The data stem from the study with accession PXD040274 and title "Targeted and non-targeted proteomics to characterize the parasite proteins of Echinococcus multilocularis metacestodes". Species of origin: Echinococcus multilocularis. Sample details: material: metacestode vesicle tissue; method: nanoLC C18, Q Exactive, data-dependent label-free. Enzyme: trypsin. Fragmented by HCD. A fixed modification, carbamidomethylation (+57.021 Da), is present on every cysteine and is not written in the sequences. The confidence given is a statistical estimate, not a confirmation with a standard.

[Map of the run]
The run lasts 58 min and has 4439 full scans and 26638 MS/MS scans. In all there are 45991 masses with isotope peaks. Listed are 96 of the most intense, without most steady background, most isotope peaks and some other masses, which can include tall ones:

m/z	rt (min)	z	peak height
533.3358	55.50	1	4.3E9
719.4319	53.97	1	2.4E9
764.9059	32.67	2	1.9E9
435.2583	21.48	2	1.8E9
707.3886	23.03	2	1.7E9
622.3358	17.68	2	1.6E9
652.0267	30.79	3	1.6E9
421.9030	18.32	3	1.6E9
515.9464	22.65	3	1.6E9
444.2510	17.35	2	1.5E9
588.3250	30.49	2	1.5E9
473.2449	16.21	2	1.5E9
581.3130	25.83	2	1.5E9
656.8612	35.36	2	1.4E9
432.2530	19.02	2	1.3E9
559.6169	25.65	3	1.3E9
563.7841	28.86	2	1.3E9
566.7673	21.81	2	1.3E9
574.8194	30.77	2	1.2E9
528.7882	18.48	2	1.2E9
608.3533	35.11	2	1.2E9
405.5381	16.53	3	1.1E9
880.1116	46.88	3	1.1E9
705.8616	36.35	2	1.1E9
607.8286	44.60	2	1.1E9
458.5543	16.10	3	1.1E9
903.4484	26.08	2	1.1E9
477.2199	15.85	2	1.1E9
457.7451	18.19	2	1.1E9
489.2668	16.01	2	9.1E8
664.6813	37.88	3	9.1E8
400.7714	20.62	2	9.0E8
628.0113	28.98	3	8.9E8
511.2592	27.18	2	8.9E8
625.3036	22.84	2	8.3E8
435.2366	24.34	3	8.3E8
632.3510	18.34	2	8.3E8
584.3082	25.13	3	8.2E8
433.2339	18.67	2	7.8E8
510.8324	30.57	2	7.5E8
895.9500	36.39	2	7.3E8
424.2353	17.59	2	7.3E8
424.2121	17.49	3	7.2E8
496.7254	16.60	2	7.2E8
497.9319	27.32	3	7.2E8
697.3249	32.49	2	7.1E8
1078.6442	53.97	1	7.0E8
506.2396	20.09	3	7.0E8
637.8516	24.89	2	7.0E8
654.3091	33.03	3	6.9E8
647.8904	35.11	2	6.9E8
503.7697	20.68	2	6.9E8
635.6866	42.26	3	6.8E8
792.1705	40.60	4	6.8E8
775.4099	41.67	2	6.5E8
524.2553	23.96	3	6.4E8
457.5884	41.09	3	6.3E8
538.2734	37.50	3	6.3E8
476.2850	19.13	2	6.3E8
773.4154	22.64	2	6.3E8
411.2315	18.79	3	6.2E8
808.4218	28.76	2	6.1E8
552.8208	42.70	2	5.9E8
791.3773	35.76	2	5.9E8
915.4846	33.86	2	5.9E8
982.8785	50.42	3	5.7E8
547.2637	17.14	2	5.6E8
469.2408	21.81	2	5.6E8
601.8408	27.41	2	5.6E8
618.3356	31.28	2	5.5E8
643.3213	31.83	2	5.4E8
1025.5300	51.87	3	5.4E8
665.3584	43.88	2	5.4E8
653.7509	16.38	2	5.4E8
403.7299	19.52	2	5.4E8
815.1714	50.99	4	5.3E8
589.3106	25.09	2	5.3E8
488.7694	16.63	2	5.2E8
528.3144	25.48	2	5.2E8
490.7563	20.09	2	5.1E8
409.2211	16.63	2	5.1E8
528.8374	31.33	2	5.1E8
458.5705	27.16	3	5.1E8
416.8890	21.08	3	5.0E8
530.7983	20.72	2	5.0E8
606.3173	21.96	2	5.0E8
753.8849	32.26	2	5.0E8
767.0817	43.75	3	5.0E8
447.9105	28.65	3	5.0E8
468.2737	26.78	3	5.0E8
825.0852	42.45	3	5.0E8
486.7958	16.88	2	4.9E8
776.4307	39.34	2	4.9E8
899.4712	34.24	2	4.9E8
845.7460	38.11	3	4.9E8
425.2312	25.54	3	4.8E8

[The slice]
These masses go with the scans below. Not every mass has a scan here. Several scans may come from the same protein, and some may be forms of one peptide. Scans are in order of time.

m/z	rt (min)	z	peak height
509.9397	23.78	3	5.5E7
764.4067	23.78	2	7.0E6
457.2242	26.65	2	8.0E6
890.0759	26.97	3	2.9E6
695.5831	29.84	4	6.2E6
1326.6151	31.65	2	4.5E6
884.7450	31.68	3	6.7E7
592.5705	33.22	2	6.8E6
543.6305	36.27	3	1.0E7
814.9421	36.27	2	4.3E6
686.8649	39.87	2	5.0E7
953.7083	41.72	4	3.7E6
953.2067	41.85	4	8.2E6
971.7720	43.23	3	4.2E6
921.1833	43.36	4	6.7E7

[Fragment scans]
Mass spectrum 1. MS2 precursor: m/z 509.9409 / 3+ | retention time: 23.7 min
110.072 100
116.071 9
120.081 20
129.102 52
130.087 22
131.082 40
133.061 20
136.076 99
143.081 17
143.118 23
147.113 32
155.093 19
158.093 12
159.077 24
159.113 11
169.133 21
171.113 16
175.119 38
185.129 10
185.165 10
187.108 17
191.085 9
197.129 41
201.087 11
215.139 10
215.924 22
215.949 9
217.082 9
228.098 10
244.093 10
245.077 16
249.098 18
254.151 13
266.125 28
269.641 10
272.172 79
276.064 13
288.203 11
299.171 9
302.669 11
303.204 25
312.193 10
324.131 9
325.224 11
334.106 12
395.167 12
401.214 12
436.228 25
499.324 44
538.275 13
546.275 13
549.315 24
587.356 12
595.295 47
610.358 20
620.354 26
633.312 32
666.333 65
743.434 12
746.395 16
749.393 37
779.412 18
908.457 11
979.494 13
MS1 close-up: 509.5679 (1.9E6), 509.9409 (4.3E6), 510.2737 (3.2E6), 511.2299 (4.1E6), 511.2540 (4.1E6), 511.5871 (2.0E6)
Fragment matches: 110.072 [Imm-H], 272.172 [y2], 666.333 [y6], 595.295 [y5], 175.119 [y1], 749.393 [b7], 266.125 [b2], 620.354 [b6], 436.228 [b4], 549.315 [b5], 249.098 [b2-17], 779.412 [y7], 538.275 [y4], 979.494 [y9], 401.214 [y3], 395.167 [internal AGHE], 158.093 [y1-17], 908.457 [y8], 269.641 [y4^2+], 324.131 [internal GHE], 299.171 [internal QAV]
Likeliest peptide: HQAVLAEIAGHEPR
Estimated probability: 0.99

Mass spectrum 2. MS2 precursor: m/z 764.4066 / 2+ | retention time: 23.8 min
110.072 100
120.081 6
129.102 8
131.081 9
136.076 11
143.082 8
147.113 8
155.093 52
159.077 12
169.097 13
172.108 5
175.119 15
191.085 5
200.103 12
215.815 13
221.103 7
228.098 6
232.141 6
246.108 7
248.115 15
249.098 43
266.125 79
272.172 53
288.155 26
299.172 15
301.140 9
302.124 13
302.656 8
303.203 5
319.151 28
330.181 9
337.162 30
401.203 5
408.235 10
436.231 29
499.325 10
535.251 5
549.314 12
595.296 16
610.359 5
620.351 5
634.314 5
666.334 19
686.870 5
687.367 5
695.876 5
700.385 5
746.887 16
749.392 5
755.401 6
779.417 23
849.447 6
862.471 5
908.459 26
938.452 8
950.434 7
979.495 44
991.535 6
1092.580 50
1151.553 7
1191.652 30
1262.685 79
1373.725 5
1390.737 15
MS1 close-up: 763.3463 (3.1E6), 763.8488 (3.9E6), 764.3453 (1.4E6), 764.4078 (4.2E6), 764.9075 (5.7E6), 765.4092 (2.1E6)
Same neutral mass as scan 1, at another charge and at about the same time. Recurring here: that scan's b7, y1, y2, y5, y6, y7, y8 and y9.
Fragment matches: 110.072 [Imm-H], 1262.685 [y12], 266.125 [b2], 272.172 [y2], 1092.580 [y10], 979.495 [y9], 249.098 [b2-17], 337.162 [b3], 1191.652 [y11], 436.231 [b4], 319.151 [b3-18], 908.459 [y8], 779.417 [y7], 666.334 [y6], 595.296 [y5], 1390.737 [y13], 299.172 [internal QAV], 175.119 [y1], 248.115 [b2-18], 200.103 [internal QA], 549.314 [b5], 408.235 [a4], 755.401 [precursor-18^2+], 620.351 [b6], 687.367 [y13-17^2+], 172.108 [internal QA-28], 686.870 [y13-18^2+], 749.392 [b7], 862.471 [b8], 1373.725 [y13-17], 695.876 [y13^2+]
Likeliest peptide: HQAVLAEIAGHEPR
Estimated probability: 0.99

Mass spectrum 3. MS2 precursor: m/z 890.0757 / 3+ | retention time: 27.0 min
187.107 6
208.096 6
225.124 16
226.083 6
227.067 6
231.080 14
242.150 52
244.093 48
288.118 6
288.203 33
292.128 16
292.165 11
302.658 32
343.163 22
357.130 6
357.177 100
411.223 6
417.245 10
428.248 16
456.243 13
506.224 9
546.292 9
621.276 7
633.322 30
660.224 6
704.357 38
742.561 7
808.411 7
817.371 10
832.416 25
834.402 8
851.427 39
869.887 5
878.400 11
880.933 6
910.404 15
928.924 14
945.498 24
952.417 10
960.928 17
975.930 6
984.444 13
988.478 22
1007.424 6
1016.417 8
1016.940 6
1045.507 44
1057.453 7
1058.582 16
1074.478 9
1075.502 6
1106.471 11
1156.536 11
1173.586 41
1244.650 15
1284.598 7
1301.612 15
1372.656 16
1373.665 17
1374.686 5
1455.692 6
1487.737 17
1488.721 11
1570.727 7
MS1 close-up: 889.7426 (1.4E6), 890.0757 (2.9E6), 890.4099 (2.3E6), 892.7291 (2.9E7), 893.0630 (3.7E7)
Fragment matches: 357.177 [b3], 242.150 [b2], 244.093 [internal QD], 1045.507 [y9], 851.427 [y7], 704.357 [y6], 288.203 [y2], 633.322 [y5], 988.478 [y8], 343.163 [internal QDV], 1373.665 [y12 13C], 960.928 [y17^2+], 1372.656 [y12], 428.248 [a4], 225.124 [b2-17], 292.128 [internal YQ], 1301.612 [y11], 910.404 [y16^2+], 928.924 [y17-64^2+], 456.243 [b4], 878.400 [y16-64^2+], 1156.536 [y10-17], 817.371 [y14^2+], 952.417 [y17-17^2+], 417.245 [y3], 506.224 [internal QDVY], 546.292 [y4], 834.402 [y7-17], 1284.598 [y11-17], 1455.692 [y13-64], 288.118 [internal TGE]
Likeliest peptide: IQDVYQTGENM[Oxidation]AQQGHFASEEIR as its M+1 isotope
Estimated probability: 0.99

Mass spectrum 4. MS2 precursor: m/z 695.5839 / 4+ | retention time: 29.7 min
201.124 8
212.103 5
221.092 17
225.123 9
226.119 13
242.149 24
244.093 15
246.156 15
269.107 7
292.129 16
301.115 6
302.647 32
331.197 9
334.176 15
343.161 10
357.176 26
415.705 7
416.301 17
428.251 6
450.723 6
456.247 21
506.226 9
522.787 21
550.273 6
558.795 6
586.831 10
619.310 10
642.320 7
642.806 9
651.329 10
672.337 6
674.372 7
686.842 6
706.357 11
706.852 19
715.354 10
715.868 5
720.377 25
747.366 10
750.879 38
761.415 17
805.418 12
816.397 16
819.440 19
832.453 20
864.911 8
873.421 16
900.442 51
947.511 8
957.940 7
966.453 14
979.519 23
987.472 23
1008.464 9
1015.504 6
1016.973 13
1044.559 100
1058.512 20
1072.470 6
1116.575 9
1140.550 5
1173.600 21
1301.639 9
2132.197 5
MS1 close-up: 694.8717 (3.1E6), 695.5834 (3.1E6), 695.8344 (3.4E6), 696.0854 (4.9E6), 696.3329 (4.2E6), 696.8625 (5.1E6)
Fragment matches: 750.879 [y13^2+], 357.176 [b3], 242.149 [b2], 979.519 [y8], 1173.600 [y10], 456.247 [b4], 832.453 [y7], 706.852 [y12-17^2+], 761.415 [y6], 416.301 [y3], 816.397 [y14^2+], 292.129 [internal YQ], 873.421 [y15^2+], 244.093 [internal QD], 966.453 [y17^2+], 1016.973 [y18^2+], 706.357 [y12-18^2+], 651.329 [y11^2+], 747.366 [b6], 343.161 [internal QDV], 619.310 [b5], 715.354 [y12^2+], 506.226 [internal QDVY], 1008.464 [y18-17^2+], 1116.575 [y9], 1301.639 [y11], 225.123 [b2-17], 864.911 [y15-17^2+], 642.320 [y11-18^2+], 674.372 [y5], 957.940 [y17-17^2+], 428.251 [a4], 301.115 [internal GEN], 550.273 [y9-17^2+], 558.795 [y9^2+]
Likeliest peptide: IQDVYQTGENMAQQGHFASEEIRK
Estimated probability: 0.99

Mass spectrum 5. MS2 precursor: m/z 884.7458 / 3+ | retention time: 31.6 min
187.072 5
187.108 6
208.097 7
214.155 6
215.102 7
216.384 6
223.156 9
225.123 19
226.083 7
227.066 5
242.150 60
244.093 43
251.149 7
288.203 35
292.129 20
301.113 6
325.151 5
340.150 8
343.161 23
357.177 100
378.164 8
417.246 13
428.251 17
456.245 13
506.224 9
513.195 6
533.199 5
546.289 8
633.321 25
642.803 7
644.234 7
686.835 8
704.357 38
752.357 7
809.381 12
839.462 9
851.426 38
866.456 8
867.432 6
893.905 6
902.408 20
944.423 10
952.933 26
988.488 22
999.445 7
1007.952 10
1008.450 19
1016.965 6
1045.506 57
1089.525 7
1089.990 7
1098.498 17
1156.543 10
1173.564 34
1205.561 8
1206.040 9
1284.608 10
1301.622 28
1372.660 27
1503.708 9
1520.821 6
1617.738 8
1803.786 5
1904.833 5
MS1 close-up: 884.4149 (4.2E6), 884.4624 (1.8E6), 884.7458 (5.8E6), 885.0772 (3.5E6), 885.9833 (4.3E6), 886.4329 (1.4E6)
Fragment matches: 357.177 [b3], 242.150 [b2], 1045.506 [y9], 244.093 [internal QD], 704.357 [y6], 851.426 [y7], 288.203 [y2], 1173.564 [y10], 1301.622 [y11], 1372.660 [y12], 952.933 [y17^2+], 633.321 [y5], 343.161 [internal QDV], 988.488 [y8], 902.408 [y16^2+], 292.129 [internal YQ], 225.123 [b2-17], 1008.450 [y18-17^2+], 1098.498 [y19^2+], 428.251 [a4], 456.245 [b4], 417.246 [y3], 809.381 [y14^2+], 1007.952 [y18-18^2+], 1156.543 [y10-17], 944.423 [y17-17^2+], 1284.608 [y11-17], 506.224 [internal QDVY], 1503.708 [y13], 1617.738 [y14], 686.835 [y12^2+], 340.150 [b3-17], 546.289 [y4], 378.164 [internal DVY], 642.803 [y11-17^2+], 752.357 [y13^2+], 215.102 [internal DV], 301.113 [internal GEN], 1016.965 [y18^2+], 187.108 [internal DV-28], 214.155 [a2], 187.072 [internal GE]
Likeliest peptide: IQDVYQTGENMAQQGHFASEEIR as its M+1 isotope
Estimated probability: 0.99

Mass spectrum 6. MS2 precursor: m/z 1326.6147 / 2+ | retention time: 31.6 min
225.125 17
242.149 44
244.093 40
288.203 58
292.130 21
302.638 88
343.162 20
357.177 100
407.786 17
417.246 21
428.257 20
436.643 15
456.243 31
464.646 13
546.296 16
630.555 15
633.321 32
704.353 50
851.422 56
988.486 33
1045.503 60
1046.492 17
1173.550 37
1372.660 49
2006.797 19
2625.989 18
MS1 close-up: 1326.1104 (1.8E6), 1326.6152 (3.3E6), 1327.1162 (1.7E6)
Fragment matches: 357.177 [b3], 1045.503 [y9], 288.203 [y2], 851.422 [y7], 704.353 [y6], 1372.660 [y12], 242.149 [b2], 244.093 [internal QD], 1173.550 [y10], 988.486 [y8], 633.321 [y5], 456.243 [b4], 292.130 [internal YQ], 417.246 [y3], 343.162 [internal QDV], 225.125 [b2-17], 546.296 [y4]
Likeliest peptide: IQDVYQTGENMAQQGHFASEEIR as its M+1 isotope
Estimated probability: 0.98

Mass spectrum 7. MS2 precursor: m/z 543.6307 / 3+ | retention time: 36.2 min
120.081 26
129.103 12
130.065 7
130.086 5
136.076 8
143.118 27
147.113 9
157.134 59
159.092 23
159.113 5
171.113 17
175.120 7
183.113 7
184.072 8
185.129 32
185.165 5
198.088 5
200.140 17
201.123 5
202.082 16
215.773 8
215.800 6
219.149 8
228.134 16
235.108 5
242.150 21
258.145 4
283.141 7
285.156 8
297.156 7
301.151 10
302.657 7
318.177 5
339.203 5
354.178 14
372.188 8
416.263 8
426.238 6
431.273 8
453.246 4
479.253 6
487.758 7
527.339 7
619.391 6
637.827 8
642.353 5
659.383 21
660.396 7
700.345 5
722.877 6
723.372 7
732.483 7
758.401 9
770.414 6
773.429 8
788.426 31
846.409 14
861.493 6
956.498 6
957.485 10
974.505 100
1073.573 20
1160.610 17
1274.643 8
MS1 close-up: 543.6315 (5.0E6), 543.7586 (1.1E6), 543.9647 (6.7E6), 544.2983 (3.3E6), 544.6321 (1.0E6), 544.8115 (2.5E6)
Fragment matches: 974.505 [y7], 157.134 [a2], 185.129 [b2], 788.426 [y6], 143.118 [internal GL-28], 159.092 [Imm-W], 659.383 [y5], 242.150 [b3], 1073.573 [y8], 200.140 [internal LN-28], 1160.610 [y9], 171.113 [internal GL], 202.082 [internal NS], 228.134 [internal LN], 129.103 [y1-18], 957.485 [y7-17], 301.151 [internal NSV], 758.401 [y13^2+], 147.113 [y1], 431.273 [y3], 372.188 [internal GLNS], 637.827 [y10^2+], 184.072 [internal NS-18], 1274.643 [y10], 285.156 [internal GLN], 723.372 [y12^2+ 13C], 283.141 [internal NSV-18], 487.758 [y7^2+], 956.498 [y7-18], 722.877 [y12^2+], 770.414 [y6-18], 642.353 [y5-17], 130.086 [y1-17], 258.145 [y2-17]
Likeliest peptide: IAGLNSVWEDLRQK
Estimated probability: 0.99

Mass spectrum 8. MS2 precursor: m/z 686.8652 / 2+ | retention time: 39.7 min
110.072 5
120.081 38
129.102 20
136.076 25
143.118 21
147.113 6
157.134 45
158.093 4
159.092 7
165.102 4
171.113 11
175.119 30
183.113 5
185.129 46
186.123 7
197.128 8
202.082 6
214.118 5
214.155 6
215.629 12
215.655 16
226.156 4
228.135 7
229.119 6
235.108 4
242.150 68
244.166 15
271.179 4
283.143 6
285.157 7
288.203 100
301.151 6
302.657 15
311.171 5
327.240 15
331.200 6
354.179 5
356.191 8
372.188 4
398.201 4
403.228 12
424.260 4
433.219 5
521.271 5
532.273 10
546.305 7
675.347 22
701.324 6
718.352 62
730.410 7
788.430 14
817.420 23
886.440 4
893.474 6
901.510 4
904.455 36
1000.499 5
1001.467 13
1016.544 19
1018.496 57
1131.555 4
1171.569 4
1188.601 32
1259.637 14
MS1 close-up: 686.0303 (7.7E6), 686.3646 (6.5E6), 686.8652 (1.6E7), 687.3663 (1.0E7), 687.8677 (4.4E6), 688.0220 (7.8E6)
Against scan 7, this peptide measures about 256.15 Da lighter. The peaks in common include that scan's b2 and b3. Moved by the same mass: that scan's y3 to 175.119 (y1 here), y5 to 403.228 (y3 here), y6 to 532.273 (y4 here), y7 to 718.352 (y5 here), y8 to 817.420 (y6 here).
Fragment matches: 288.203 [y2], 242.150 [b3], 718.352 [y5], 1018.496 [y8], 185.129 [b2], 157.134 [a2], 904.455 [y7], 1188.601 [y10], 175.119 [y1], 817.420 [y6], 143.118 [internal GL-28], 1259.637 [y11], 1001.467 [y8-17], 403.228 [y3], 171.113 [internal GL], 532.273 [y4], 356.191 [internal AGLN], 285.157 [internal GLN], 228.135 [internal LN], 159.092 [Imm-W], 301.151 [internal NSV], 701.324 [y5-17], 229.119 [internal DL], 214.155 [a3], 202.082 [internal NS], 886.440 [y7-18], 372.188 [internal GLNS], 1171.569 [y10-17], 158.093 [y1-17], 271.179 [y2-17]
Likeliest peptide: IAGLNSVWEDLR
Estimated probability: 0.99
Probable co-eluting peptide: RFEIELLDFYGKDVSPK/3 at m/z 686.03, with 147.113 [y1], 244.166 [y2], 331.200 [y3], 433.219 [b3], 546.305 [b4], 675.347 [b5], 730.410 [y7], 788.430 [b6], 893.474 [y8], 901.510 [b7], 1016.544 [b8]

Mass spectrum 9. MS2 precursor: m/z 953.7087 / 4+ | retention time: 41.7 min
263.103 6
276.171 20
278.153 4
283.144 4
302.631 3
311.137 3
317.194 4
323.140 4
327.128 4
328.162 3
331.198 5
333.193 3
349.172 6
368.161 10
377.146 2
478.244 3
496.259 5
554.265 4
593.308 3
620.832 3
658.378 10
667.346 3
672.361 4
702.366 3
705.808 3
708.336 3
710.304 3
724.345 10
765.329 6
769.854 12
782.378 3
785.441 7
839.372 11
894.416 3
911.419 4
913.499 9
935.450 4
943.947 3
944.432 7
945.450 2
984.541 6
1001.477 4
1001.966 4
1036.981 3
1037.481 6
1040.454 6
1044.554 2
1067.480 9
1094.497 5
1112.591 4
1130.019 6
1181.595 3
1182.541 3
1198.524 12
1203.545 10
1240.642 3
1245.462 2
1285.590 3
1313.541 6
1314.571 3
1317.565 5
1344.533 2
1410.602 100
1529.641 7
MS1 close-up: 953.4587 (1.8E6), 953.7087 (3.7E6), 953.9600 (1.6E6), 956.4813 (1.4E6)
Fragment matches: 1203.545 [y21^2+], 658.378 [y6], 913.499 [b8], 785.441 [b7], 1037.481 [y18^2+ 13C], 349.172 [y3], 984.541 [b9], 1130.019 [y20^2+], 1094.497 [y19^2+], 1112.591 [b10], 672.361 [b6], 1001.477 [y17^2+], 1240.642 [b11], 1181.595 [y10], 620.832 [b11^2+], 328.162 [b6-17^2+], 702.366 [b12^2+], 1036.981 [y18^2+], 1044.554 [y9]
Likeliest peptide: KLLDDSLQAQQYFADASEAESWMHEKEPLVDSK as its M+3 isotope
Estimated probability: 0.90

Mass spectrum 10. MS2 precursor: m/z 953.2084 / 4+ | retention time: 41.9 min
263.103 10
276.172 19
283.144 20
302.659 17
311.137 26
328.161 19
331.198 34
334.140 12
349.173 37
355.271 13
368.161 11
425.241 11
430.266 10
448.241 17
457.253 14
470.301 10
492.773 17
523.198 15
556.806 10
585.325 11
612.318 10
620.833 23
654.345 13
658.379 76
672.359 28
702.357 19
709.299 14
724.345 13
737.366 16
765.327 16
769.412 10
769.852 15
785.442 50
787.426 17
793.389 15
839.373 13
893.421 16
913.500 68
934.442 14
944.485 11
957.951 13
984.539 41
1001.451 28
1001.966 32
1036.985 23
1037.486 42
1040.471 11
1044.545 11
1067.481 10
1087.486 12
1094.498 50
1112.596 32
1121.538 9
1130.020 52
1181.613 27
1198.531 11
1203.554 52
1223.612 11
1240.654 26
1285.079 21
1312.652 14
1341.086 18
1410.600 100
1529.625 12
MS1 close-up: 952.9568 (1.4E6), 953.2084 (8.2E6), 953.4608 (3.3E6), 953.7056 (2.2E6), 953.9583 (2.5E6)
Fragment matches: 658.379 [y6], 913.500 [b8], 1130.020 [y20^2+], 1203.554 [y21^2+], 785.442 [b7], 1094.498 [y19^2+], 1037.486 [y18^2+ 13C], 984.539 [b9], 349.173 [y3], 1112.596 [b10], 672.359 [b6], 1181.613 [y10], 1240.654 [b11], 1036.985 [y18^2+], 620.833 [b11^2+], 1285.079 [y22^2+], 702.357 [b12^2+], 328.161 [internal QAQ], 492.773 [b9^2+], 448.241 [y4], 787.426 [y7], 893.421 [y15^2+], 793.389 [y13^2+], 1312.652 [y11], 457.253 [b8^2+], 355.271 [b3], 957.951 [y16^2+], 654.345 [b6-18], 334.140 [internal FAD], 425.241 [internal PLVD], 585.325 [b5], 556.806 [b10^2+], 612.318 [b11-17^2+], 470.301 [b4], 769.412 [y7-18]
Likeliest peptide: KLLDDSLQAQQYFADASEAESWMHEKEPLVDSK as its M+1 isotope
Estimated probability: 0.99

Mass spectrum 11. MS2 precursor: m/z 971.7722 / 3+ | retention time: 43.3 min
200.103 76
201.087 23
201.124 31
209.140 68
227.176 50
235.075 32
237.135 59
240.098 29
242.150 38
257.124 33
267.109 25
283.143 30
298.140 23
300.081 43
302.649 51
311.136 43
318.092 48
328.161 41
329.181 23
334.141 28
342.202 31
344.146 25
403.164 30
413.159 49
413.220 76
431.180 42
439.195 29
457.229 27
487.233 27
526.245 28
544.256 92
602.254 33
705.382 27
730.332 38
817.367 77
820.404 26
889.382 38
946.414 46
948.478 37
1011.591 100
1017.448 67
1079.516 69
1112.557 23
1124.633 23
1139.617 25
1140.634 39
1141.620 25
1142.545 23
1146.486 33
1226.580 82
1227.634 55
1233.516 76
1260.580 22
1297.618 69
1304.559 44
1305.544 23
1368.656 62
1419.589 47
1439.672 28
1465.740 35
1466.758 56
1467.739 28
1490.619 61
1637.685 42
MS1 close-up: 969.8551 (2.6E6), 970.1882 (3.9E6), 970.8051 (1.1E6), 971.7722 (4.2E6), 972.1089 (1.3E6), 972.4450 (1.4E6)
Fragment matches: 544.256 [b5], 817.367 [y6], 413.220 [y3], 1233.516 [y10], 1017.448 [y8], 1490.619 [y13], 227.176 [b2], 318.092 [internal DDS], 1419.589 [y12], 946.414 [y7], 1304.559 [y11], 300.081 [internal DDS-18], 1637.685 [y14], 328.161 [internal QAQ], 730.332 [y5], 1146.486 [y9], 342.202 [b3], 403.164 [internal ESW], 439.195 [internal QYF], 334.141 [internal FAD], 526.245 [b5-18], 457.229 [b4], 344.146 [internal LDD], 329.181 [internal SLQ], 1112.557 [b10]
Likeliest peptide: LLDDSLQAQQYFADASEAESWMHEK as its M+1 isotope
Estimated probability: 0.98

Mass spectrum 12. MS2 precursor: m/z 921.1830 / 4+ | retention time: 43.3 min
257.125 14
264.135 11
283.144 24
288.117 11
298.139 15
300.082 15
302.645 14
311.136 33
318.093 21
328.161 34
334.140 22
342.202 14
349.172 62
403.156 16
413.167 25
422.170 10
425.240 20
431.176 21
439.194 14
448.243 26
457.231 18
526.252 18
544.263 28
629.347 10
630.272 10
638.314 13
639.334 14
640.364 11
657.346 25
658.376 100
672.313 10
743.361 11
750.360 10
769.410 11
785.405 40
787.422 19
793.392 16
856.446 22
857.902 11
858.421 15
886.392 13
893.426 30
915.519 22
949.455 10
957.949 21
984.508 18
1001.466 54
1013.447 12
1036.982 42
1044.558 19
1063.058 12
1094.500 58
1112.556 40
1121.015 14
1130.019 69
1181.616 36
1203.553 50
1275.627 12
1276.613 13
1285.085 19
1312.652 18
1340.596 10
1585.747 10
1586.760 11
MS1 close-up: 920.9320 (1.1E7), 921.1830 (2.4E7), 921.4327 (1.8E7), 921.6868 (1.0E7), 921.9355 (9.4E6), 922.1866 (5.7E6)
Fragment matches: 658.376 [y6], 1130.019 [y20^2+], 349.172 [y3], 1094.500 [y19^2+], 1001.466 [y17^2+], 1203.553 [y21^2+], 1036.982 [y18^2+], 1112.556 [b10], 785.405 [b7], 1181.616 [y10], 328.161 [internal QAQ], 893.426 [y15^2+], 544.263 [b5], 448.243 [y4], 657.346 [b6], 334.140 [internal FAD], 856.446 [b8], 915.519 [y8], 957.949 [y16^2+], 431.176 [internal LDDS], 318.093 [internal DDS], 425.240 [internal PLVD], 1285.085 [y22^2+], 787.422 [y7], 1044.558 [y9], 526.252 [b5-18], 1312.652 [y11], 457.231 [b4], 984.508 [b9], 793.392 [y13^2+], 300.082 [internal DDS-18], 1121.015 [y20-18^2+], 639.334 [b6-18], 342.202 [b3], 257.125 [internal QQ], 1275.627 [b11], 769.410 [y7-18], 857.902 [y14^2+], 288.117 [internal ASE], 1586.760 [y13 13C], 640.364 [y6-18], 1340.596 [y23-17^2+], 1585.747 [y13], 629.347 [a6]
Likeliest peptide: LLDDSLQAQQYFADASEAESWMHEKEPLVDSK as its M+1 isotope
Estimated probability: 0.99

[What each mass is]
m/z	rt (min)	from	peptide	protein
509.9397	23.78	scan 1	HQAVLAEIAGHEPR	Spectrin alpha actinin (A0A087VZH0)
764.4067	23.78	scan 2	HQAVLAEIAGHEPR	Spectrin alpha actinin (A0A087VZH0)
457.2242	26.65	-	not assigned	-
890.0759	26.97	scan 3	IQDVYQTGENM[Oxidation]AQQGHFASEEIR as its M+1 isotope	Spectrin alpha actinin (A0A087VZH0)
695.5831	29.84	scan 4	IQDVYQTGENMAQQGHFASEEIRK	Spectrin alpha actinin (A0A087VZH0)
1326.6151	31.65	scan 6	IQDVYQTGENMAQQGHFASEEIR as its M+1 isotope	Spectrin alpha actinin (A0A087VZH0)
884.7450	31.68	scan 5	IQDVYQTGENMAQQGHFASEEIR as its M+1 isotope	Spectrin alpha actinin (A0A087VZH0)
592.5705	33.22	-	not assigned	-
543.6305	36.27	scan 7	IAGLNSVWEDLRQK	Spectrin alpha actinin (A0A087VZH0)
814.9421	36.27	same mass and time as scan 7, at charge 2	IAGLNSVWEDLRQK	Spectrin alpha actinin (A0A087VZH0)
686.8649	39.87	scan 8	IAGLNSVWEDLR	Spectrin alpha actinin (A0A087VZH0)
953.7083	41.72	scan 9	KLLDDSLQAQQYFADASEAESWMHEKEPLVDSK as its M+3 isotope	Spectrin alpha actinin (A0A087VZH0)
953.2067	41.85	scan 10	KLLDDSLQAQQYFADASEAESWMHEKEPLVDSK as its M+1 isotope	Spectrin alpha actinin (A0A087VZH0)
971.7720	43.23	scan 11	LLDDSLQAQQYFADASEAESWMHEK as its M+1 isotope	Spectrin alpha actinin (A0A087VZH0)
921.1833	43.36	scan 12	LLDDSLQAQQYFADASEAESWMHEKEPLVDSK as its M+1 isotope	Spectrin alpha actinin (A0A087VZH0)

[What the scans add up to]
- Scans 1, 2, 3, 4, 5, 6, 7, 8, 9, 10, 11 and 12: 8 peptides of Spectrin alpha actinin (EmuJ_000151600, A0A087VZH0). These scans cover residues 842-879, 881-894 and 900-932 of its 2430 residues.